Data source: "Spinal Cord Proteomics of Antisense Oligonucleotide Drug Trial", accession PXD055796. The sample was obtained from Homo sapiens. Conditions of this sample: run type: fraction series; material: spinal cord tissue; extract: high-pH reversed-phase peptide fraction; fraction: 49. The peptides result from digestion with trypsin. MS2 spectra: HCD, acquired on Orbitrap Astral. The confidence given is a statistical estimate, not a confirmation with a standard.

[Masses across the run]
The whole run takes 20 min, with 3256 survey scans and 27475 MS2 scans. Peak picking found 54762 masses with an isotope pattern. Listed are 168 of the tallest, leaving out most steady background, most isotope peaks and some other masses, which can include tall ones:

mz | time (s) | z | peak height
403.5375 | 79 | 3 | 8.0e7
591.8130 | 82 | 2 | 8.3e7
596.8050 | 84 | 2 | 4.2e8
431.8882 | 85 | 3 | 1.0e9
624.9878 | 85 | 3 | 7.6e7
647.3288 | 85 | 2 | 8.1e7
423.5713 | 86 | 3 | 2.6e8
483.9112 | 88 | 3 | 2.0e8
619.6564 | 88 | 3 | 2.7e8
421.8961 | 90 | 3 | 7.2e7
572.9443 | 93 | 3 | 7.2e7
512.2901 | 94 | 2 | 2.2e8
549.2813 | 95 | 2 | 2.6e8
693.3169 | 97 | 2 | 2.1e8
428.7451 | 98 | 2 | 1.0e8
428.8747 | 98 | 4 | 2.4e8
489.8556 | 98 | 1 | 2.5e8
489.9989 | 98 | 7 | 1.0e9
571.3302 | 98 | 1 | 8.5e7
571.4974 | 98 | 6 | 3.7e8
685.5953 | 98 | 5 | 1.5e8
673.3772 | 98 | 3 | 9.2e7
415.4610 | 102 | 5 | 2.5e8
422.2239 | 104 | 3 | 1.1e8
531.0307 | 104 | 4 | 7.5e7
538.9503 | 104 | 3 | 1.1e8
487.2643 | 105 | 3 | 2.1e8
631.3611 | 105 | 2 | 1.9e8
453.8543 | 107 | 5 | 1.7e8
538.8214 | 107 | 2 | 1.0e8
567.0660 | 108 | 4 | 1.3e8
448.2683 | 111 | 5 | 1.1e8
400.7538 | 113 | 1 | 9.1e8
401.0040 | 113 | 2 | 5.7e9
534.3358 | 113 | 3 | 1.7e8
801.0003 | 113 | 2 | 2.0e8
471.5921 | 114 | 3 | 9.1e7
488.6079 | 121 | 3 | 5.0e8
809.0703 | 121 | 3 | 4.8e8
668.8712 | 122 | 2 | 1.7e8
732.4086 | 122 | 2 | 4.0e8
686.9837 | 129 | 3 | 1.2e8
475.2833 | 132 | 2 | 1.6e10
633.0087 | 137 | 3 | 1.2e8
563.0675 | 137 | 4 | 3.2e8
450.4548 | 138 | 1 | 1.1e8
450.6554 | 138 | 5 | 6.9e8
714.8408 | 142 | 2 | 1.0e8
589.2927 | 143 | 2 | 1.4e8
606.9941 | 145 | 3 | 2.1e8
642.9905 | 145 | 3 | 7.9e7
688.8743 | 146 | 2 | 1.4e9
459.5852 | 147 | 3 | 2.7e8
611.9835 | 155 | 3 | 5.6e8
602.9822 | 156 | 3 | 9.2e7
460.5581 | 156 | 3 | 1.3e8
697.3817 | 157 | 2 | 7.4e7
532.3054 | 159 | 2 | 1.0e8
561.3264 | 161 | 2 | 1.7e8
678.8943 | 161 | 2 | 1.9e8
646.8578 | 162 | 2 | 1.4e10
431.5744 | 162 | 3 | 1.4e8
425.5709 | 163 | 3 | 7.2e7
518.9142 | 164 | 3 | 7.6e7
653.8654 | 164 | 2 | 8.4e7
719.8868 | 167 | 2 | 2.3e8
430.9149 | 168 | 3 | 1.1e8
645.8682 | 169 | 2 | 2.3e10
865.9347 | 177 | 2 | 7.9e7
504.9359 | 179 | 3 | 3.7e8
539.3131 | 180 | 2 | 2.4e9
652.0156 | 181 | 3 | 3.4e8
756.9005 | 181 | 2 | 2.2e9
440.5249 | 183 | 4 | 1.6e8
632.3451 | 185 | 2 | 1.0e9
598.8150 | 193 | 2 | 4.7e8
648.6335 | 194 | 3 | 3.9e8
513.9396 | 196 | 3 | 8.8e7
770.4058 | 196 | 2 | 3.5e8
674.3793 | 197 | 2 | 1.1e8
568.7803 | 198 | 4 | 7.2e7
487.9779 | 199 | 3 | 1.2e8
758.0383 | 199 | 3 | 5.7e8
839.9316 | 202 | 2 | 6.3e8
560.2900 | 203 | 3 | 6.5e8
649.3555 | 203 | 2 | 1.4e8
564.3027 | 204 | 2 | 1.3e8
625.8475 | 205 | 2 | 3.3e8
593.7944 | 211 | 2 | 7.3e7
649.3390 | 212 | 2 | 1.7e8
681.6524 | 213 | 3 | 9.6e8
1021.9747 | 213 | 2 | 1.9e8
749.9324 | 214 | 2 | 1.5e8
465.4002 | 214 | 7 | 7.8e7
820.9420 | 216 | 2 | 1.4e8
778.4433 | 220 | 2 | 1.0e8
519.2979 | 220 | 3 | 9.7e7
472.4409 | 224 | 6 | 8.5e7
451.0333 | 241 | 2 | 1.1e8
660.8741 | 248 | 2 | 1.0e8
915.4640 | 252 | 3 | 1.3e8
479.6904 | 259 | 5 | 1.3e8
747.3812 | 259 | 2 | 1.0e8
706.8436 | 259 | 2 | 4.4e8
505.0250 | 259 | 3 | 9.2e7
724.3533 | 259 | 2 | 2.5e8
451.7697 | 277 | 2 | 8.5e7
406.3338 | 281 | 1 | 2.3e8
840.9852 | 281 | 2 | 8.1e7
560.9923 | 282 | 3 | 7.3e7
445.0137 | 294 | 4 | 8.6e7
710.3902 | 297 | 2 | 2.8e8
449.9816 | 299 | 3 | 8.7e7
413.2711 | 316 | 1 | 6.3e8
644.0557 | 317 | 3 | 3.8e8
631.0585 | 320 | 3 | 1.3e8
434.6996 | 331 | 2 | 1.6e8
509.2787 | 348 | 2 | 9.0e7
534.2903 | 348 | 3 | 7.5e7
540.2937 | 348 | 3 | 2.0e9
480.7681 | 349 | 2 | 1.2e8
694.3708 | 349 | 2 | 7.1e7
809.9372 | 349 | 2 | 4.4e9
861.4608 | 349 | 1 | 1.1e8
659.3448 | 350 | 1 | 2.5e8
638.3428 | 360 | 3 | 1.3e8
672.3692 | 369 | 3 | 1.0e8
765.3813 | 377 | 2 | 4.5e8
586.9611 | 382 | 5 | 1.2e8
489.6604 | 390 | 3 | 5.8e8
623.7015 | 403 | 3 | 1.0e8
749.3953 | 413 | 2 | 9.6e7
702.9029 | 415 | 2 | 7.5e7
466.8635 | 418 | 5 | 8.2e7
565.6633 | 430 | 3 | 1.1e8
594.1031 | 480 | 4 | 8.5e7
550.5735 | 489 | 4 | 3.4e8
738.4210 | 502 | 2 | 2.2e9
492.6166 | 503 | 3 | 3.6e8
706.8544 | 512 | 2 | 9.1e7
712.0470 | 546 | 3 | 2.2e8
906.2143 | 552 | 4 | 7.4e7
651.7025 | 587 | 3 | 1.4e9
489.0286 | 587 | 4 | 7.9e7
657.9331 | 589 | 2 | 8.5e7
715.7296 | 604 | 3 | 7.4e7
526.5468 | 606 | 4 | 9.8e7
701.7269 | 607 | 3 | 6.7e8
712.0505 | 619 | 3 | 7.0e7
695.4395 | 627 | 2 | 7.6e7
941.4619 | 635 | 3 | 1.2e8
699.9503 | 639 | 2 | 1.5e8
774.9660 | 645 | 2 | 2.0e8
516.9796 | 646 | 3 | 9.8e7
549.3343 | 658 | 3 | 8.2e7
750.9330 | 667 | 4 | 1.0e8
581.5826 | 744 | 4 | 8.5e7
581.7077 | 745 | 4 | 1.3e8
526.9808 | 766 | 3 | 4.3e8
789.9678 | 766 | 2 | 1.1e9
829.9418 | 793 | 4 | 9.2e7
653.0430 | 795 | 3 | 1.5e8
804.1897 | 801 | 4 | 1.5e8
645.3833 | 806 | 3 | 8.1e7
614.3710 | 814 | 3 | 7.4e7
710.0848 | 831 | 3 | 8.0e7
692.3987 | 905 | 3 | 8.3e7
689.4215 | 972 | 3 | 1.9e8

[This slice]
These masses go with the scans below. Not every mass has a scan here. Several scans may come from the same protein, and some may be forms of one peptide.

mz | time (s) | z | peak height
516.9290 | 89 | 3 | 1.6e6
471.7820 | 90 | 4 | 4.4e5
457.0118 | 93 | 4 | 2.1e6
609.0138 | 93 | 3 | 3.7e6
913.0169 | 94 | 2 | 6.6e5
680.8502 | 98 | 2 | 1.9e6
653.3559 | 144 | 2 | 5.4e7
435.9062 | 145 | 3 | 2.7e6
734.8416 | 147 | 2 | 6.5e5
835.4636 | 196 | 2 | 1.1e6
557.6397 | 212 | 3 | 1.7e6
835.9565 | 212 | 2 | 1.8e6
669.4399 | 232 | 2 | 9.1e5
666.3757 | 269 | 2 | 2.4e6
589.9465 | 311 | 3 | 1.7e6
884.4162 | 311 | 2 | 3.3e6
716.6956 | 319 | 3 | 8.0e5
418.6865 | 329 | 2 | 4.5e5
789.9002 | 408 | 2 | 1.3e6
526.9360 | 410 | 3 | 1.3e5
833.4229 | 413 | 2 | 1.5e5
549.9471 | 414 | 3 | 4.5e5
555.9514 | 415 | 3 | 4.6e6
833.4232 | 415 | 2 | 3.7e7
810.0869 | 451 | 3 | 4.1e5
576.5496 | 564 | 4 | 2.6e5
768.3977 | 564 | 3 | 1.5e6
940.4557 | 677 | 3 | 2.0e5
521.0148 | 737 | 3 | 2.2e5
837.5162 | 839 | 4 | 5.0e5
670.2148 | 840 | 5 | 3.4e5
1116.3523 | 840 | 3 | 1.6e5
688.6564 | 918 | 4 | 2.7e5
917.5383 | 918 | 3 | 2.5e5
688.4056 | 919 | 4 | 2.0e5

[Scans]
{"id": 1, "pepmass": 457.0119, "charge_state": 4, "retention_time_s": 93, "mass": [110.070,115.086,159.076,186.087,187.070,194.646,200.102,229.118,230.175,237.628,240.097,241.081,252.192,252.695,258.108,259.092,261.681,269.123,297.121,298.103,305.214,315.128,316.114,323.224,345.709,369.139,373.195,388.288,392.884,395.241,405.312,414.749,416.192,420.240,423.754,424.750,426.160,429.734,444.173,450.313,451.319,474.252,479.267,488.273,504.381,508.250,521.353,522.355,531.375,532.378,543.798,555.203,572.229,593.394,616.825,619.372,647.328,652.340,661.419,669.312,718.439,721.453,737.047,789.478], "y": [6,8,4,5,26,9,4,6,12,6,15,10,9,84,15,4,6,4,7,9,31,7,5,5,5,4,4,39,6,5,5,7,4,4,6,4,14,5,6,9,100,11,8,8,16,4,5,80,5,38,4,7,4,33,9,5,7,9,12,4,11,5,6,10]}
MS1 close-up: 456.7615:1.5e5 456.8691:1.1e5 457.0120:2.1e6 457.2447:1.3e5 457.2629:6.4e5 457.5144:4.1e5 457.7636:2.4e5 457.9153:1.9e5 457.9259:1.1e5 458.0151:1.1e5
Candidate sequences:
* K(+304.21)VEGAGEEQAAK(+304.21) (95%)
Peaks accounted for: 159.08 is int(EG-CO); 186.09 is int(GAG); 187.07 is int(EG); 200.10 is int(QA); 229.12 is int(VE); 240.10 is int(EQ-H2O); 241.08 is int(EE-H2O); 258.11 is int(EQ); 259.09 is int(EE); 261.68 is y2++; 298.10 is int(GEE-H2O); 305.21 is cleaved tag; 315.13 is int(EGAG); 316.11 is int(GEE); 395.24 is b5++; 405.31 is a1; 414.75 is b6-H2O++; 423.75 is b6++; 444.17 is int(GEEQ); 451.32 is y1; 479.27 is b7-H2O++; 488.27 is b7++; 504.38 is a2; 522.36 is y2; 532.38 is b2; 593.39 is y3; 616.83 is b9++; 647.33 is y10++; 652.34 is b10++; 661.42 is b3; 718.44 is b4; 721.45 is y4; 789.48 is b5

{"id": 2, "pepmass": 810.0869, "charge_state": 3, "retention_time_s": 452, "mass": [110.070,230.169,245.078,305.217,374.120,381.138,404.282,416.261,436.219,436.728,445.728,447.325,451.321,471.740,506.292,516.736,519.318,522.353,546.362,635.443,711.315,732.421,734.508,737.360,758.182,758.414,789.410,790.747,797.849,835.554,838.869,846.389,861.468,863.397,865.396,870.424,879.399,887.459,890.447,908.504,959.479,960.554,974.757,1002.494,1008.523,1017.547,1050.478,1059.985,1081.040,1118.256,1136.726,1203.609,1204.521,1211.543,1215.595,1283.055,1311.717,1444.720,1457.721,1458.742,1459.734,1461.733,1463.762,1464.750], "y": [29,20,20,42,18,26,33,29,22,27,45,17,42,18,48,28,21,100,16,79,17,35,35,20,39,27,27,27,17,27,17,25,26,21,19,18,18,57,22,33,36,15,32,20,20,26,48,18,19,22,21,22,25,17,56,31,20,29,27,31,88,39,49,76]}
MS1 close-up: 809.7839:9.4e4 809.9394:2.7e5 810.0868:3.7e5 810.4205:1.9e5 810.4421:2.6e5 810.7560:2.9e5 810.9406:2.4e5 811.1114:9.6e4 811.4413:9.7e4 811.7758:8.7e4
Candidate sequences:
* (+304.21)-NSPADTC(+57.02)VEEDATVLAK(+304.21) (99%)
Peaks accounted for: 374.12 is int(EED); 451.32 is y1; 506.29 is b2; 522.35 is y2; 635.44 is y3; 734.51 is y4; 789.41 is b5; 835.55 is y5; 890.45 is b6; 1050.48 is b7
Another precursor seems to contribute: (+304.21)-VNVDEVGGEALGR, 2+, precursor 809.94. Ions: 416.26 is y4; 732.42 is b4; 758.41 is y8; 861.47 is b5; 887.46 is y9; 1017.55 is b7; 1203.61 is b9; 1215.60 is y12

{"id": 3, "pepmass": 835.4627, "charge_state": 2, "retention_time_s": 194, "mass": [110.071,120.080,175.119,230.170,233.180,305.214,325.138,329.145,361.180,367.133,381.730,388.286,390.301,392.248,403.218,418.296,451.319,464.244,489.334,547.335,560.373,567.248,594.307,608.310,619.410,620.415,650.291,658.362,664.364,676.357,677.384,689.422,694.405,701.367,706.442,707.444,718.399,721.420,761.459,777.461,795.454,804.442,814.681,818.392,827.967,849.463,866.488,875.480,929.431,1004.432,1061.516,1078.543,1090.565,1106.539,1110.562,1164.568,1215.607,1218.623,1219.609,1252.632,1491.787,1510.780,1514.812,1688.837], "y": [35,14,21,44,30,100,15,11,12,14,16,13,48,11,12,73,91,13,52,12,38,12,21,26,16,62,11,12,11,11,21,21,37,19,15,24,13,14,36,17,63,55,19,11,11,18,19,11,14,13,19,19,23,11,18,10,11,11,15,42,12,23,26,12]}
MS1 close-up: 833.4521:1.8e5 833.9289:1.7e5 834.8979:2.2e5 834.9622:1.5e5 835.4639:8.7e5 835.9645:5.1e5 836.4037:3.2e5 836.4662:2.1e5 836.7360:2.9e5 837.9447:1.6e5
Candidate sequences:
* (+304.21)-LAAEDATNEK(+304.21) (99%)
Peaks accounted for: 305.21 is cleaved tag; 390.30 is a1; 418.30 is b1; 451.32 is y1; 489.33 is b2; 560.37 is b3; 677.38 is y3-NH3; 689.42 is b4; 694.41 is y3; 795.45 is y4; 804.44 is b5; 849.46 is y5-NH3; 866.49 is y5; 875.48 is b6; 1090.57 is b8; 1110.56 is y7; 1164.57 is y8-NH3; 1219.61 is b9; 1252.63 is y9

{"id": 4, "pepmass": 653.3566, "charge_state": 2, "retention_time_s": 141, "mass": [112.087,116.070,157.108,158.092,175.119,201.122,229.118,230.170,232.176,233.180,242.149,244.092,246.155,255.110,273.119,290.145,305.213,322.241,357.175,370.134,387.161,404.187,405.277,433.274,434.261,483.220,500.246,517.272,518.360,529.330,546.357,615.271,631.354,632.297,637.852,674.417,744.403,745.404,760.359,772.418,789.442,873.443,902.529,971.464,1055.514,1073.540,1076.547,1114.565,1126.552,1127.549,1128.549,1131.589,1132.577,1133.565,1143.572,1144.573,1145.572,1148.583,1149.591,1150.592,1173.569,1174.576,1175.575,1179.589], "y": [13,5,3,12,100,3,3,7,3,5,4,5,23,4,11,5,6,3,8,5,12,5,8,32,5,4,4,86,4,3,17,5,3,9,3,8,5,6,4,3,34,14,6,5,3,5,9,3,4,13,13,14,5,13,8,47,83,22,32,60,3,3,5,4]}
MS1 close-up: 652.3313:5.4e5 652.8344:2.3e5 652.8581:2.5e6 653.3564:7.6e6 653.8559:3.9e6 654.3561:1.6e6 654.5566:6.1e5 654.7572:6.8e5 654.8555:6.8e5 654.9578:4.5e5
Candidate sequences:
* (+304.21)-QLQDLNDR (99%)
Peaks accounted for: 112.09 is Imm-R-NH3; 157.11 is y1-H2O; 158.09 is y1-NH3; 175.12 is y1; 201.12 is int(DL-CO); 229.12 is int(DL); 242.15 is int(LQ); 244.09 is int(QD); 273.12 is y2-NH3; 290.15 is y2; 305.21 is cleaved tag; 357.18 is int(LQD); 387.16 is y3-NH3; 404.19 is y3; 405.28 is a1; 433.27 is b1; 500.25 is y4-NH3; 517.27 is y4; 518.36 is a2; 529.33 is b2-NH3; 546.36 is b2; 615.27 is y5-NH3; 632.30 is y5; 674.42 is b3; 760.36 is y6; 772.42 is b4-NH3; 789.44 is b4; 873.44 is y7; 902.53 is b5; 1114.57 is b7-NH3; 1131.59 is b7

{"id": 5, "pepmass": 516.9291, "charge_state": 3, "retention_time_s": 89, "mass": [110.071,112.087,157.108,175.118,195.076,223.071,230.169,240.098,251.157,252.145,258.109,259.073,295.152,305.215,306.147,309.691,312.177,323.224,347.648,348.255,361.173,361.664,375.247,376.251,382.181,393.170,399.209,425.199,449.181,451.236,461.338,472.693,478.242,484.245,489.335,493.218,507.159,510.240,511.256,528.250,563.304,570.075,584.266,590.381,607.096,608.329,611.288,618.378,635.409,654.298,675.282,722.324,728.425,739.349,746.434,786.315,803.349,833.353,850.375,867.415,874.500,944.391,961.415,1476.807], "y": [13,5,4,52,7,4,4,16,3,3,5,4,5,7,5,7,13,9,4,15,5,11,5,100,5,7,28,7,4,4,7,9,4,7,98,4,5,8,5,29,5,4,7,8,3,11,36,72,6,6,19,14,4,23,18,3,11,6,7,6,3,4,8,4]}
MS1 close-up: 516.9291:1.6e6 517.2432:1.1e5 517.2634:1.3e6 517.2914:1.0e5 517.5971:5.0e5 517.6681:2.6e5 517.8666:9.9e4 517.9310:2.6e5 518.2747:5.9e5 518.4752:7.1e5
Candidate sequences:
* (+304.21)-ALEQQM(+15.99)ESHR (99%)
Peaks accounted for: 110.07 is Imm-H; 112.09 is Imm-R-NH3; 157.11 is y1-H2O; 175.12 is y1; 240.10 is int(EQ-H2O); 258.11 is int(EQ); 295.15 is y2-NH3; 305.22 is cleaved tag; 312.18 is y2; 348.26 is a1; 376.25 is b1; 382.18 is y3-NH3; 393.17 is y6-H2O++; 399.21 is y3; 461.34 is a2; 489.34 is b2; 510.24 is y4-H2O; 511.26 is precursor-NH3+++; 528.25 is y4; 590.38 is a3; 611.29 is y5-CH4SO; 618.38 is b3; 675.28 is y5; 728.43 is b4-H2O; 739.35 is y6-CH4SO; 746.43 is b4; 786.32 is y6-NH3; 803.35 is y6; 874.50 is b5

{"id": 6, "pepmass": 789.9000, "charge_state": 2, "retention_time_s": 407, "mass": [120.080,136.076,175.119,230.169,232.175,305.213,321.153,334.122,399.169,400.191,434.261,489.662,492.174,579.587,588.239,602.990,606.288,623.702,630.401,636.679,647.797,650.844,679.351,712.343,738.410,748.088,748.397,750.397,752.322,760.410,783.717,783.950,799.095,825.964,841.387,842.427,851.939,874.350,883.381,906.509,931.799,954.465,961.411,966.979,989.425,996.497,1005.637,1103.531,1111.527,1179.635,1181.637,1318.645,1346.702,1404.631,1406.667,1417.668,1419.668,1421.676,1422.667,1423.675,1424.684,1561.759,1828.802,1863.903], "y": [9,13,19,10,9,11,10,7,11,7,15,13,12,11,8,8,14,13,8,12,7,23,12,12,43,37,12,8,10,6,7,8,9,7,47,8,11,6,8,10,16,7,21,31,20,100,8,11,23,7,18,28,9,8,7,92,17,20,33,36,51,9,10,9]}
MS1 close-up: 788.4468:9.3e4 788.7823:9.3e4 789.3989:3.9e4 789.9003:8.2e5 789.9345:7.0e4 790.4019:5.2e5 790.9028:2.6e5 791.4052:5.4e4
Candidate sequences:
* (+304.21)-YDEEISSLYR (99%)
Peaks accounted for: 136.08 is Imm-Y; 175.12 is y1; 305.21 is cleaved tag; 321.15 is y2-NH3; 712.34 is b3; 738.41 is y6; 841.39 is b4; 954.47 is b5; 996.50 is y8; 1111.53 is y9

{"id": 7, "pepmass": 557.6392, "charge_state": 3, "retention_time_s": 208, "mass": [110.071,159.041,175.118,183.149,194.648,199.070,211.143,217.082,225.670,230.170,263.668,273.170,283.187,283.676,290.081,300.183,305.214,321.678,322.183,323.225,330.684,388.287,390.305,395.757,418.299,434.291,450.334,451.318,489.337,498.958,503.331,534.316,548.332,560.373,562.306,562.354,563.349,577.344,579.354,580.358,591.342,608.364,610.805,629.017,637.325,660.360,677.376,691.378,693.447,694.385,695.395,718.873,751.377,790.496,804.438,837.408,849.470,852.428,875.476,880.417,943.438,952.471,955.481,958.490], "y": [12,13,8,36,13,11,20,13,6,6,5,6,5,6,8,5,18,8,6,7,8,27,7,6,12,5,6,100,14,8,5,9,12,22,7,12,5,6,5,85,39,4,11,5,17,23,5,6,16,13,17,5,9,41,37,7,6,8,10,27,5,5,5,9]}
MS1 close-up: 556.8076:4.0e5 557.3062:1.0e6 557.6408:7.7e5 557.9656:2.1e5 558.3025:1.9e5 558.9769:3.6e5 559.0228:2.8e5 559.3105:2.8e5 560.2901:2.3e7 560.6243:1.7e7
Compared with scan 3, this peptide measures about 0.98 Da heavier. Shared peaks include scan 3's b1, b2, b3, b5, b6 and y1. Moved by the same mass: that scan's y3 to 695.40.
Candidate sequences:
* (+304.21)-LAAEDATN(+0.98)EK(+304.21) (99%)
Peaks accounted for: 305.21 is cleaved tag; 390.31 is a1; 418.30 is b1; 434.29 is y1-NH3; 451.32 is y1; 489.34 is b2; 560.37 is b3; 562.35 is y2-H2O; 580.36 is y2; 677.38 is y3-H2O; 695.40 is y3; 804.44 is b5; 849.47 is y5-H2O; 875.48 is b6

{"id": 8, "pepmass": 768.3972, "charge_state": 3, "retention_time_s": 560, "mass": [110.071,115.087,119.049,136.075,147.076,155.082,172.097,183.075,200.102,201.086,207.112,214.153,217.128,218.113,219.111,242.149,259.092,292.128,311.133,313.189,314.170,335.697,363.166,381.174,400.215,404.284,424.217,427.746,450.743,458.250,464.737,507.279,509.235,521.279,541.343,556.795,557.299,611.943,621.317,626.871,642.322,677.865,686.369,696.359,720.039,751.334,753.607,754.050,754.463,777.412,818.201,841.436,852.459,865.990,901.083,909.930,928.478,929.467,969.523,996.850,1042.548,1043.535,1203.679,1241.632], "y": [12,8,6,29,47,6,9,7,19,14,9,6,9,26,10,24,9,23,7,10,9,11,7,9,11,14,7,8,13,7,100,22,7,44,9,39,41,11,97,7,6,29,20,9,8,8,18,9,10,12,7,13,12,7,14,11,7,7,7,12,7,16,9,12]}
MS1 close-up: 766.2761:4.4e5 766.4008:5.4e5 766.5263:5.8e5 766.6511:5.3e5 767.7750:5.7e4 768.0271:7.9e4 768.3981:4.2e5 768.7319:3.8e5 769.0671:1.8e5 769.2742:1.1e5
Candidate sequences:
* (+304.21)-VHEEEIAELQAQIQYAQ (99%)
Peaks accounted for: 110.07 is Imm-H; 136.08 is Imm-Y; 147.08 is y1; 200.10 is y2-H2O; 201.09 is y2-NH3; 214.15 is int(LQ-CO); 218.11 is y2; 242.15 is int(LQ); 259.09 is int(EE); 292.13 is int(QY); 313.19 is int(LQA); 314.17 is int(EIA); 335.70 is b3++; 363.17 is y3-H2O; 381.17 is y3; 400.22 is b4++; 404.28 is b1; 464.74 is b5++; 509.24 is y4; 521.28 is b6++; 541.34 is b2; 556.80 is b7++; 557.30 is b7++ isotope; 621.32 is b8++; 677.87 is b9++; 777.41 is b11++; 841.44 is b12++; 928.48 is b5; 1043.54 is b15++; 1241.63 is b8

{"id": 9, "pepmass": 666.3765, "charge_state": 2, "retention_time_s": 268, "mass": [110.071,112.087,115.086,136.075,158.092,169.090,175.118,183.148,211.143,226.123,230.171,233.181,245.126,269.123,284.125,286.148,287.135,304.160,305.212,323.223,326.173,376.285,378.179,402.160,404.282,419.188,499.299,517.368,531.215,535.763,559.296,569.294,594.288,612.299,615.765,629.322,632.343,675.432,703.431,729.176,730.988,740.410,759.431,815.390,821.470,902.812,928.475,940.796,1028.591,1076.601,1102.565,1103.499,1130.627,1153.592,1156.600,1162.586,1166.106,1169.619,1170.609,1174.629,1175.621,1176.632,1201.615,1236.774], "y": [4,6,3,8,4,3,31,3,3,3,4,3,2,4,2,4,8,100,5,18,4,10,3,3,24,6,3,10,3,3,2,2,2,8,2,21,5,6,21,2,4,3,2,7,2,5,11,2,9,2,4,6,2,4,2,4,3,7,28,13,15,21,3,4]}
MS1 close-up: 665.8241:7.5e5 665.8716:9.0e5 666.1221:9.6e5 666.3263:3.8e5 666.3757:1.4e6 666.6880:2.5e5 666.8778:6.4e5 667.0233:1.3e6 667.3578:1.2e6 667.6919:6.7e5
Candidate sequences:
* (+304.21)-VIGEPIDER (99%)
Peaks accounted for: 112.09 is Imm-R-NH3; 158.09 is y1-NH3; 175.12 is y1; 183.15 is int(PI-CO); 211.14 is int(PI); 284.13 is int(GEP); 286.15 is y2-H2O; 287.14 is y2-NH3; 304.16 is y2; 305.21 is cleaved tag; 376.29 is a1; 402.16 is y3-NH3; 404.28 is b1; 419.19 is y3; 517.37 is b2; 612.30 is y5-NH3; 629.32 is y5; 675.43 is a4; 703.43 is b4; 815.39 is y7; 928.48 is y8; 1028.59 is b7

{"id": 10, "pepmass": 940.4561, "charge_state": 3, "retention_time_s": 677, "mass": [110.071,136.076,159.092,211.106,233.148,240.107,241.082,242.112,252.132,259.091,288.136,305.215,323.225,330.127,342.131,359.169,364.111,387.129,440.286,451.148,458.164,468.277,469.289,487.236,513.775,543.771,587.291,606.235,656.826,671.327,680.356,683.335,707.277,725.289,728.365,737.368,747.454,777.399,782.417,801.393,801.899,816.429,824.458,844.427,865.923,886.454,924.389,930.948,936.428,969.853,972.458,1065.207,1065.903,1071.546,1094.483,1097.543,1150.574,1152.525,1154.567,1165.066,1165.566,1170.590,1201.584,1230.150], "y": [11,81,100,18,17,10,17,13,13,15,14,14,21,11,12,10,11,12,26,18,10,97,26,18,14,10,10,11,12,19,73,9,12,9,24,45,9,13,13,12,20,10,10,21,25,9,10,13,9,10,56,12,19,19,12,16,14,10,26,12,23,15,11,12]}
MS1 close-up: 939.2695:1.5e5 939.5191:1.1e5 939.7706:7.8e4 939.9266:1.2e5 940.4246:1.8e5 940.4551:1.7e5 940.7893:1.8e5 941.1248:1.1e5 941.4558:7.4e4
Candidate sequences:
* (+304.21)-SFPSYYTSHVQEEQIEVEETI (60%)
* other (40%)
Peaks accounted for: 110.07 is Imm-H; 136.08 is Imm-Y; 233.15 is y2; 305.22 is cleaved tag; 728.37 is b10-H2O++; 737.37 is b10++; 801.39 is b11++; 801.90 is b11++ isotope; 865.92 is b12++; 886.45 is b5; 1150.57 is b7; 1165.07 is b17++; 1165.57 is b17++ isotope

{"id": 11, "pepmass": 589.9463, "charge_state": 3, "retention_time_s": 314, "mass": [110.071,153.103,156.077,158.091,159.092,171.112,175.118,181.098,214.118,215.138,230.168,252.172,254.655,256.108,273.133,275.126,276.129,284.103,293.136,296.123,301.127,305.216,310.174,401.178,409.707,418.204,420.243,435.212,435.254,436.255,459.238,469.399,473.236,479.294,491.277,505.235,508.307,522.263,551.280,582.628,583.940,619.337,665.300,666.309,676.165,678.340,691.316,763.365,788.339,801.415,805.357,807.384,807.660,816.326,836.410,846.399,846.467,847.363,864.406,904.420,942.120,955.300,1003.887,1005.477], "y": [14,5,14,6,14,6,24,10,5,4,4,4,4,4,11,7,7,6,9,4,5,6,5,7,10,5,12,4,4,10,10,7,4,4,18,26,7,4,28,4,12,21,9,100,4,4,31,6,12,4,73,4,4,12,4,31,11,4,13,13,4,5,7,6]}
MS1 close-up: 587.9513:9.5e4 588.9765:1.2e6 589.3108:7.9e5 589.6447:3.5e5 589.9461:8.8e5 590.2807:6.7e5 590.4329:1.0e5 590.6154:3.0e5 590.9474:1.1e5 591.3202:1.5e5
Candidate sequences:
* (+304.21)-MDDPTVNWSNER (99%)
Peaks accounted for: 158.09 is y1-NH3; 159.09 is Imm-W; 175.12 is y1; 214.12 is int(VN); 273.13 is int(NW-CO); 301.13 is int(NW); 305.22 is cleaved tag; 401.18 is y3-NH3; 418.20 is y3; 436.26 is b1; 505.24 is y4; 551.28 is b2; 583.94 is precursor-H2O+++; 666.31 is b3; 691.32 is y5; 763.37 is b4; 788.34 is y6-NH3; 805.36 is y6; 836.41 is a5; 846.40 is b5-H2O; 864.41 is b5; 904.42 is y7; 1005.48 is y8

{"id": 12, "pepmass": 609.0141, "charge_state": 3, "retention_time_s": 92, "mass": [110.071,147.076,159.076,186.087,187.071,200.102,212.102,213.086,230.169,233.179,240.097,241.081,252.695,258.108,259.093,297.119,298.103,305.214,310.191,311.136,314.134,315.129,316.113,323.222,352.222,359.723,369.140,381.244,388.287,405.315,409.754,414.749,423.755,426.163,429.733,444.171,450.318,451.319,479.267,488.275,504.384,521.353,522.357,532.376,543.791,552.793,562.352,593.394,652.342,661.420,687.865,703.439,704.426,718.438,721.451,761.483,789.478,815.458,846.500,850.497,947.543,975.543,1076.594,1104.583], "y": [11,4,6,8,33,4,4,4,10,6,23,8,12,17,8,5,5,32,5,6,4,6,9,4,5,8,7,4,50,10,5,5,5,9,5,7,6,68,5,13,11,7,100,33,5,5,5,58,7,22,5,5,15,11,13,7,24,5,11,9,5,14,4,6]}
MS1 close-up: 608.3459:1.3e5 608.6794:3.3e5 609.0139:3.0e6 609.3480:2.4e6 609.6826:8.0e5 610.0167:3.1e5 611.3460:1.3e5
The same neutral mass as scan 1, at another charge and at about the same time. Shared peaks include scan 1's b5, b6++, b7++, b10++, y1, y2, y3 and y4.
Candidate sequences:
* K(+304.21)VEGAGEEQAAK(+304.21) (90%)
* (+304.21)-KVEGAGEEQAAK(+304.21) (10%)
Peaks accounted for under the best match: 159.08 is int(EG-CO); 186.09 is int(GAG); 187.07 is int(EG); 200.10 is int(QA); 240.10 is int(EQ-H2O); 241.08 is int(EE-H2O); 258.11 is int(EQ); 259.09 is int(EE); 298.10 is int(GEE-H2O); 305.21 is cleaved tag; 315.13 is int(EGAG); 316.11 is int(GEE); 359.72 is b4++; 405.32 is a1; 414.75 is b6-H2O++; 423.76 is b6++; 444.17 is int(GEEQ); 451.32 is y1; 479.27 is b7-H2O++; 488.28 is b7++; 504.38 is a2; 522.36 is y2; 532.38 is b2; 543.79 is b8-H2O++; 552.79 is b8++; 593.39 is y3; 652.34 is b10++; 661.42 is b3; 687.87 is b11++; 703.44 is y4-H2O; 704.43 is y4-NH3; 718.44 is b4; 721.45 is y4; 761.48 is a5; 789.48 is b5; 846.50 is b6; 850.50 is y5; 947.54 is a7; 975.54 is b7; 1076.59 is a8; 1104.58 is b8

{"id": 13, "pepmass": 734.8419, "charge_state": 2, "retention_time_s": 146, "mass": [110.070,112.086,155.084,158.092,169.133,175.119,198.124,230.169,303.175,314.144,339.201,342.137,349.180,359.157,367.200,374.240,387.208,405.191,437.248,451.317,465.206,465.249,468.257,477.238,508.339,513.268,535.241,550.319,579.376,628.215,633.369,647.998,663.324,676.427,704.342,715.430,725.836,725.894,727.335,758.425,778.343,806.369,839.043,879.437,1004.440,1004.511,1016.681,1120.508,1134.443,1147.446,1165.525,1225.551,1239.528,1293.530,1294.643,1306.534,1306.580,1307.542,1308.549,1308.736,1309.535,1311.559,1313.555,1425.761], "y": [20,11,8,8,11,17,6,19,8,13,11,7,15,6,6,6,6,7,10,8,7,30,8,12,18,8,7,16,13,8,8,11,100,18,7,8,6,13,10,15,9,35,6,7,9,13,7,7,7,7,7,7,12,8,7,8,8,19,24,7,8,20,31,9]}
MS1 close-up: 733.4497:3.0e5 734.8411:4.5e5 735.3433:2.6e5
Candidate sequences:
* (+304.21)-C(+57.02)PEDWGASSR (99%)
Peaks accounted for: 112.09 is Imm-R-NH3; 158.09 is y1-NH3; 175.12 is y1; 349.18 is y3; 437.25 is a1; 465.25 is b1; 477.24 is y5; 663.32 is y6; 725.84 is precursor-H2O++; 778.34 is y7; 806.37 is b4; 1004.44 is y9; 1120.51 is b7

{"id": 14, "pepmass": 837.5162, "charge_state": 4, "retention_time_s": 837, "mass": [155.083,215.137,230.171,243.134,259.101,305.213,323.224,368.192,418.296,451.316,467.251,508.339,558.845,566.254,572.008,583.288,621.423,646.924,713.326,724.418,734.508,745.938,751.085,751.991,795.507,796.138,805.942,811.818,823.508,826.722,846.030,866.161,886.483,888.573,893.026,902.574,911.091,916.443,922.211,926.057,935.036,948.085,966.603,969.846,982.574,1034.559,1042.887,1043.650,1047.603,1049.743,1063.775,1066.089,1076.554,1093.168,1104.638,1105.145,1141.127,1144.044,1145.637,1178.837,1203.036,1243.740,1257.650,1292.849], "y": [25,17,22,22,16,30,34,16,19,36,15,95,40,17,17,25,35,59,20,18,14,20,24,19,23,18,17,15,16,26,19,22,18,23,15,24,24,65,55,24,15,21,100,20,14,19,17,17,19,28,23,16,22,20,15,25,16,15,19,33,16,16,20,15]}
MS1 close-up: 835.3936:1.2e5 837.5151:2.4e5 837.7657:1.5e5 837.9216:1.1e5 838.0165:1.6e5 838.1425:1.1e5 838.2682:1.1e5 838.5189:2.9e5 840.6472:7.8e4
Candidate sequences:
* (+304.21)-VTLELK(+304.21)PLSTLQPGVNSGAVILGK(+304.21) (99%)
Peaks accounted for: 259.10 is int(NSG); 305.21 is cleaved tag; 368.19 is int(PGVN); 451.32 is y1; 508.34 is y2; 621.42 is y3; 646.92 is b6++; 734.51 is y4; 751.99 is b8++; 795.51 is b9++; 846.03 is b10++; 902.57 is b11++; 966.60 is b12++; 1093.17 is b15++; 1292.85 is b6

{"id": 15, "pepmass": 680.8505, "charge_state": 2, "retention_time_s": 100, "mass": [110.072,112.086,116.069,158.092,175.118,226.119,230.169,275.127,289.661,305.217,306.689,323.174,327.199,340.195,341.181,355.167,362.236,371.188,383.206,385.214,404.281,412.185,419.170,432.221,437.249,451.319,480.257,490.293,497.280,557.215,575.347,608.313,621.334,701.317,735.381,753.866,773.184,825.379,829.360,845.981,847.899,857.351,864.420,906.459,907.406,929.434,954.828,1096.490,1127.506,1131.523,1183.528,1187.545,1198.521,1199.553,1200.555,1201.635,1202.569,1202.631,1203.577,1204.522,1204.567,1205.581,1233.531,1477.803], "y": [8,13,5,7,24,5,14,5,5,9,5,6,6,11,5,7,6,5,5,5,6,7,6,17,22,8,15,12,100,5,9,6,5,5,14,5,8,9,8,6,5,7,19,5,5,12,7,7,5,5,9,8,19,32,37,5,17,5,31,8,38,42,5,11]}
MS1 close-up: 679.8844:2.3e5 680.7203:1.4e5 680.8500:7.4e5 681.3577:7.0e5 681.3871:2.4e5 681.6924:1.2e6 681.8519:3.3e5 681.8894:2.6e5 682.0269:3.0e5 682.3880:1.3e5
Candidate sequences:
* (+304.21)-GQMNEPPGAR (99%)
Peaks accounted for: 112.09 is Imm-R-NH3; 158.09 is y1-NH3; 175.12 is y1; 226.12 is int(PGA); 362.24 is b1; 383.21 is y4-NH3; 480.26 is y5-NH3; 490.29 is b2; 497.28 is y5; 608.31 is y6-H2O; 621.33 is b3; 735.38 is b4; 864.42 is b5

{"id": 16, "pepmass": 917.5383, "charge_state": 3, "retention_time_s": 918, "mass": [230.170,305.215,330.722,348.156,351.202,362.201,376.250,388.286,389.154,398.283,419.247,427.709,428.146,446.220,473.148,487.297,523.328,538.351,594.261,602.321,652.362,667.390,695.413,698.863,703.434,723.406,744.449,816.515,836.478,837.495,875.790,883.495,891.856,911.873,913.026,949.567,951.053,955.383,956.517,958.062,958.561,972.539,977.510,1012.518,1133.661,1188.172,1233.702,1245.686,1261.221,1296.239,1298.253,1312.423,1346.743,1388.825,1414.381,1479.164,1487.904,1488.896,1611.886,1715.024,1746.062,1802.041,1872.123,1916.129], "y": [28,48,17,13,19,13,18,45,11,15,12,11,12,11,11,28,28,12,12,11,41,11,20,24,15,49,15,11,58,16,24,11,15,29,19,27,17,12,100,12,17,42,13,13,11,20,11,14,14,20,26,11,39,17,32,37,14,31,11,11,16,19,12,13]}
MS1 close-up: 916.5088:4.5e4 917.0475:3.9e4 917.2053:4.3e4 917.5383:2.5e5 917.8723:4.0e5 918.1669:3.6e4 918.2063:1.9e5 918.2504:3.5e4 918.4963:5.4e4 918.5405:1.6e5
Candidate sequences:
* (+304.21)-AFEALLSNIVK(+304.21)PVASDIQAR (99%)
Peaks accounted for: 305.22 is cleaved tag; 348.16 is int(FEA); 376.25 is b1; 487.30 is y4; 523.33 is b2; 602.32 is y5; 652.36 is b3; 723.41 is b4; 744.45 is y11++; 836.48 is b5; 911.87 is precursor-NH3+++; 949.57 is b6; 956.52 is y9; 958.06 is y15++; 958.56 is y15++ isotope; 1188.17 is y19++; 1388.83 is y10; 1487.90 is y11; 1715.02 is y13; 1802.04 is y14

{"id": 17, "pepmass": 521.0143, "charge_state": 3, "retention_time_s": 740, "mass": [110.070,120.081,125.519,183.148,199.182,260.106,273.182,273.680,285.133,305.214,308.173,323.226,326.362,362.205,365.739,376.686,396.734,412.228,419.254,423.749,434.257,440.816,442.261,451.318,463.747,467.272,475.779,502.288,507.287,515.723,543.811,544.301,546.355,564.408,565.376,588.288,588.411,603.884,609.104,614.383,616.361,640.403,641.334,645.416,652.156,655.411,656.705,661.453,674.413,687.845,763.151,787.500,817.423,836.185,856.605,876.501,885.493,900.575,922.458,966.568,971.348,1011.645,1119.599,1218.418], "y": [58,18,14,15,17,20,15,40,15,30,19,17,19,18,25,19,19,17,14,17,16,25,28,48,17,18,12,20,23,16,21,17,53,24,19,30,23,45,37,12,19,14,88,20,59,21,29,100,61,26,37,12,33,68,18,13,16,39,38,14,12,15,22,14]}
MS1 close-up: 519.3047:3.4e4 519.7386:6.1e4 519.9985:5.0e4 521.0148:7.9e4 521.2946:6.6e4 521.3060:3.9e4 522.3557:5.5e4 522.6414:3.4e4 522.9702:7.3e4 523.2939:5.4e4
Candidate sequences:
* (+304.21)-LQQLLPLK(+304.21) (90%)
Peaks accounted for: 305.21 is cleaved tag; 451.32 is y1; 546.36 is b2; 564.41 is y2; 661.45 is y3; 674.41 is b3; 787.50 is b4; 900.58 is b5

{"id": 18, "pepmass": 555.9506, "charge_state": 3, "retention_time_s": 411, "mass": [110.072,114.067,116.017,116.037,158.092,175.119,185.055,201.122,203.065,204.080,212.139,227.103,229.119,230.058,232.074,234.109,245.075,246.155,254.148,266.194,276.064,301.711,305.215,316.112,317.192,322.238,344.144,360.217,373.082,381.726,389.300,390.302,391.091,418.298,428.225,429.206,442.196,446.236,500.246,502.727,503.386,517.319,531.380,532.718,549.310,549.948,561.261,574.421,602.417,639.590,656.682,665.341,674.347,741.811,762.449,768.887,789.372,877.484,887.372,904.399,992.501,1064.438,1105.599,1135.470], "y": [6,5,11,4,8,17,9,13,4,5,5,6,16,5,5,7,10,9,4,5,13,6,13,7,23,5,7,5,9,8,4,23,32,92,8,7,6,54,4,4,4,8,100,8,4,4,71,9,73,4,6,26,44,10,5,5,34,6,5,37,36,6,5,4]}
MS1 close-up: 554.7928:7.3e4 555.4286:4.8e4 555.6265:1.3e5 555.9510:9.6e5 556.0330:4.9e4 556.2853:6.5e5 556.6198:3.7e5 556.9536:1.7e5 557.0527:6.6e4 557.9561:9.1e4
Candidate sequences:
* (+304.21)-ILAC(+57.02)DDLDEAAR (99%)
Peaks accounted for: 158.09 is y1-NH3; 175.12 is y1; 201.12 is int(DL-CO); 204.08 is int(AC(+57.02)-CO); 229.12 is int(DL); 232.07 is int(AC(+57.02)); 245.08 is int(DE); 246.16 is y2; 276.06 is int(C(+57.02)D); 305.22 is cleaved tag; 316.11 is int(DEA); 317.19 is y3; 344.14 is int(DDL); 390.30 is a1; 391.09 is int(C(+57.02)DD); 418.30 is b1; 428.23 is y4-H2O; 429.21 is y4-NH3; 446.24 is y4; 503.39 is a2; 531.38 is b2; 532.72 is y9++; 549.95 is precursor-H2O+++; 561.26 is y5; 574.42 is a3; 602.42 is b3; 674.35 is y6; 762.45 is b4; 789.37 is y7; 877.48 is b5; 887.37 is y8-NH3; 904.40 is y8; 992.50 is b6; 1064.44 is y9; 1135.47 is y10

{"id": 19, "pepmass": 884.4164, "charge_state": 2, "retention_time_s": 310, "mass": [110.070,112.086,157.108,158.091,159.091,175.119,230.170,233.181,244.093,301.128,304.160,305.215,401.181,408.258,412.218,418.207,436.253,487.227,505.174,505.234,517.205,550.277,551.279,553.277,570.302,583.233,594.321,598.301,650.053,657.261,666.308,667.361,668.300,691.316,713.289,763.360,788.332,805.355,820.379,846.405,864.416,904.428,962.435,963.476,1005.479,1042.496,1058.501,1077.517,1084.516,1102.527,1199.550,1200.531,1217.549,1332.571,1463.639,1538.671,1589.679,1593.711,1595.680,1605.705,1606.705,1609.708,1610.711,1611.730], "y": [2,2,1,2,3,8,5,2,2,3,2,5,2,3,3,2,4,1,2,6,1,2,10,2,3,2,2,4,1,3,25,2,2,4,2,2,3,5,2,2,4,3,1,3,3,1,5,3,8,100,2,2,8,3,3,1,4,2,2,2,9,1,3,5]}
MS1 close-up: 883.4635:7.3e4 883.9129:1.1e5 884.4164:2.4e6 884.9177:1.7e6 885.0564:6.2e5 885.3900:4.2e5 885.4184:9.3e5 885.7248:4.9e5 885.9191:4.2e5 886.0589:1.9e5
The same neutral mass as scan 11, at another charge and at about the same time. Recurring here: that scan's b5, y1, y3, y4, y5, y6, y7 and y8.
Candidate sequences:
* (+304.21)-MDDPTVNWSNER (99%)
Peaks accounted for: 112.09 is Imm-R-NH3; 157.11 is y1-H2O; 158.09 is y1-NH3; 159.09 is Imm-W; 175.12 is y1; 244.09 is int(NE); 301.13 is int(NW); 304.16 is y2; 305.22 is cleaved tag; 401.18 is y3-NH3; 408.26 is a1; 412.22 is int(PTVN); 418.21 is y3; 436.25 is b1; 487.23 is y4-H2O; 505.23 is y4; 517.21 is int(WSNE); 551.28 is b2; 598.30 is int(PTVNW); 666.31 is b3; 691.32 is y5; 763.36 is b4; 788.33 is y6-NH3; 805.36 is y6; 846.41 is b5-H2O; 864.42 is b5; 904.43 is y7; 963.48 is b6; 1005.48 is y8; 1077.52 is b7; 1084.52 is y9-H2O; 1102.53 is y9; 1199.55 is y10-H2O; 1200.53 is y10-NH3; 1217.55 is y10; 1332.57 is y11; 1593.71 is b11

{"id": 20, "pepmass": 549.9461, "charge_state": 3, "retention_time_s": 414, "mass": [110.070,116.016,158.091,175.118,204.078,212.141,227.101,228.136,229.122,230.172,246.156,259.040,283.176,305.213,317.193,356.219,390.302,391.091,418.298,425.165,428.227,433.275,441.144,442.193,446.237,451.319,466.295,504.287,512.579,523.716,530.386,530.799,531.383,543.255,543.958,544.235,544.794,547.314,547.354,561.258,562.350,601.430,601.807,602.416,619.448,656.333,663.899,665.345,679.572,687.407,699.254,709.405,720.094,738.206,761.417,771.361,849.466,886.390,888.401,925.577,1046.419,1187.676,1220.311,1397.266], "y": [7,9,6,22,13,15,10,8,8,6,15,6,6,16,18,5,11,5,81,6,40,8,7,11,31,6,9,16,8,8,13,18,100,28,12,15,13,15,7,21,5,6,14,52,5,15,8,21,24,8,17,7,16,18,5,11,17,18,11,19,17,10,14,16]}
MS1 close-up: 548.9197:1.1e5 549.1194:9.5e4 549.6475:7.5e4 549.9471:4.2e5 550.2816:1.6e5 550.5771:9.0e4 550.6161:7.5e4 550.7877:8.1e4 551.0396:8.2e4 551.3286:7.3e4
Relative to scan 18, this peptide measures about 18.01 Da lighter. Shared peaks include scan 18's b1, b2, b3, y1, y2, y3 and y4. Moved by the same mass: scan 18's y5 to 543.26, y6 to 656.33, y7 to 771.36, y8 to 886.39, y9 to 1046.42.
Candidate sequences:
* (+304.21)-ILAC(+57.02)DDLD(-18.01)EAAR (65%)
* (+304.21)-ILAC(+57.02)DD(-18.01)LDEAAR (10%)
* other (25%)
Peaks accounted for under the best match: 158.09 is y1-NH3; 175.12 is y1; 246.16 is y2; 305.21 is cleaved tag; 317.19 is y3; 390.30 is a1; 391.09 is int(C(+57.02)DD); 418.30 is b1; 428.23 is y4-H2O; 446.24 is y4; 523.72 is y9++; 531.38 is b2; 543.26 is y5; 602.42 is b3; 656.33 is y6; 771.36 is y7; 886.39 is y8; 1046.42 is y9

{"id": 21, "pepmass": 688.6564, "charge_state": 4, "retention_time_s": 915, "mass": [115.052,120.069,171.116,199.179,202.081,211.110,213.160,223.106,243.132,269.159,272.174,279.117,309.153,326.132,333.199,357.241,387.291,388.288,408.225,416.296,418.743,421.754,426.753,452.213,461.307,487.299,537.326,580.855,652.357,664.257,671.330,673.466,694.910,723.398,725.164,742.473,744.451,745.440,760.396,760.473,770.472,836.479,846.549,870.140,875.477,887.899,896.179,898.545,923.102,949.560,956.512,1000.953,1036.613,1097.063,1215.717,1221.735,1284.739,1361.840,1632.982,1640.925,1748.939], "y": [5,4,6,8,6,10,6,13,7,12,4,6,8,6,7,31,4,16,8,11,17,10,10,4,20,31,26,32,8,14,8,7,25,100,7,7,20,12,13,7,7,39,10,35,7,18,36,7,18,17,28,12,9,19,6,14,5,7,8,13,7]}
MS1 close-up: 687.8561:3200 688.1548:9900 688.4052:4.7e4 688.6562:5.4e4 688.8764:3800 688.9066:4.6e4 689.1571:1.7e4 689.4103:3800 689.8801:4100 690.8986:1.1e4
Candidate sequences:
* (+304.21)-AFEALLSNIVK(+304.21)PVASDIQAR picked at isotope +1 (98%)
Peaks accounted for: 487.30 is y4; 652.36 is b3; 694.91 is y10++; 723.40 is b4; 744.45 is y11++; 760.40 is y7; 836.48 is b5; 949.56 is b6; 956.51 is y9; 1036.61 is b7

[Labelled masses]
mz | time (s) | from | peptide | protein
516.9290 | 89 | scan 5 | (+304.21)-ALEQQM(+15.99)ESHR | KIF5C
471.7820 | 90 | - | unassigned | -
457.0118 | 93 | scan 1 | K(+304.21)VEGAGEEQAAK(+304.21) | NEFL
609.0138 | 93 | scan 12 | K(+304.21)VEGAGEEQAAK(+304.21) (site uncertain) | NEFL
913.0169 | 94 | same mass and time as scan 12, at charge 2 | K(+304.21)VEGAGEEQAAK(+304.21) (site uncertain) | NEFL
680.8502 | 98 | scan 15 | (+304.21)-GQMNEPPGAR | ATP5F1B
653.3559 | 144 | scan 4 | (+304.21)-QLQDLNDR | NEFL
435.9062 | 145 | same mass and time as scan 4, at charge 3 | (+304.21)-QLQDLNDR | NEFL
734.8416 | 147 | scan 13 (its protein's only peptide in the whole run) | (+304.21)-C(+57.02)PEDWGASSR | MRC1 (rests on one peptide)
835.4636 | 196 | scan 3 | (+304.21)-LAAEDATNEK(+304.21) | NEFL
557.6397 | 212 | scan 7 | (+304.21)-LAAEDATN(+0.98)EK(+304.21) | NEFL
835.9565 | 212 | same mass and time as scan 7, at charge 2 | (+304.21)-LAAEDATN(+0.98)EK(+304.21) | NEFL
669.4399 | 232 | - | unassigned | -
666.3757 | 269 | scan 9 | (+304.21)-VIGEPIDER | ATP5F1B
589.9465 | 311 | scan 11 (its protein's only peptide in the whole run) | (+304.21)-MDDPTVNWSNER | GSPT1 (rests on one peptide)
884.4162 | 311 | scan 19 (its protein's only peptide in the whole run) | (+304.21)-MDDPTVNWSNER | GSPT1 (rests on one peptide)
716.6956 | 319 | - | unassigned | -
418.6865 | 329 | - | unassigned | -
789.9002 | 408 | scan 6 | (+304.21)-YDEEISSLYR | KIF5C
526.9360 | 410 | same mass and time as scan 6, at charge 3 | (+304.21)-YDEEISSLYR | KIF5C
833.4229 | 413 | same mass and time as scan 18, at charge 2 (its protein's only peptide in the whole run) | (+304.21)-ILAC(+57.02)DDLDEAAR | SUCLA2 (rests on one peptide)
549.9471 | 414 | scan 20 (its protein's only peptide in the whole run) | (+304.21)-ILAC(+57.02)DDLD(-18.01)EAAR (uncertain) | SUCLA2, if the peptide is right (rests on one peptide)
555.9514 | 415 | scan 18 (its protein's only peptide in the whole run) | (+304.21)-ILAC(+57.02)DDLDEAAR | SUCLA2 (rests on one peptide)
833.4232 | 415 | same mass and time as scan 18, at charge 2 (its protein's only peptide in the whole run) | (+304.21)-ILAC(+57.02)DDLDEAAR | SUCLA2 (rests on one peptide)
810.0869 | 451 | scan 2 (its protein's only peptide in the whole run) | (+304.21)-NSPADTC(+57.02)VEEDATVLAK(+304.21) | CCSER2 (rests on one peptide)
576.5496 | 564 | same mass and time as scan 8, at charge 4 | (+304.21)-VHEEEIAELQAQIQYAQ | NEFL
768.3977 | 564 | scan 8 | (+304.21)-VHEEEIAELQAQIQYAQ | NEFL
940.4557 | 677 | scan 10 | (+304.21)-SFPSYYTSHVQEEQIEVEETI (uncertain) | NEFL, if the peptide is right
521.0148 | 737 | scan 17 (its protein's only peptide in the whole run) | (+304.21)-LQQLLPLK(+304.21) | GGCX (rests on one peptide)
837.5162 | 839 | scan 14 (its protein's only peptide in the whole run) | (+304.21)-VTLELK(+304.21)PLSTLQPGVNSGAVILGK(+304.21) | TTC5 (rests on one peptide)
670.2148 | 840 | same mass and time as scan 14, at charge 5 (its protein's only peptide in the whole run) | (+304.21)-VTLELK(+304.21)PLSTLQPGVNSGAVILGK(+304.21) | TTC5 (rests on one peptide)
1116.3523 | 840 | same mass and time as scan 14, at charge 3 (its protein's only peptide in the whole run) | (+304.21)-VTLELK(+304.21)PLSTLQPGVNSGAVILGK(+304.21) | TTC5 (rests on one peptide)
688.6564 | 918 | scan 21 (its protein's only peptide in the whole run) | (+304.21)-AFEALLSNIVK(+304.21)PVASDIQAR picked at isotope +1 | FNDC3A (rests on one peptide)
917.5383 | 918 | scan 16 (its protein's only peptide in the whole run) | (+304.21)-AFEALLSNIVK(+304.21)PVASDIQAR | FNDC3A (rests on one peptide)
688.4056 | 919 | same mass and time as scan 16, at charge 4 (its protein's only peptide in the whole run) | (+304.21)-AFEALLSNIVK(+304.21)PVASDIQAR | FNDC3A (rests on one peptide)

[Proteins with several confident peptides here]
- Scans 1, 3, 4, 7, 8 and 12: 4 peptides of Neurofilament light polypeptide (NEFL, P07196). These scans cover residues 93-100, 148-157, 226-242 and 529-540 of its 543 residues. Scan 10 may belong here too.
- Scans 5 and 6: 2 peptides of Kinesin heavy chain isoform 5C (KIF5C, O60282). These scans cover residues 417-426 and 702-711 of its 957 residues.
- Scans 9 and 15: 2 peptides of ATP synthase F(1) complex subunit beta, mitochondrial (ATP5F1B, P06576). These scans cover residues 147-155 and 270-279 of its 529 residues.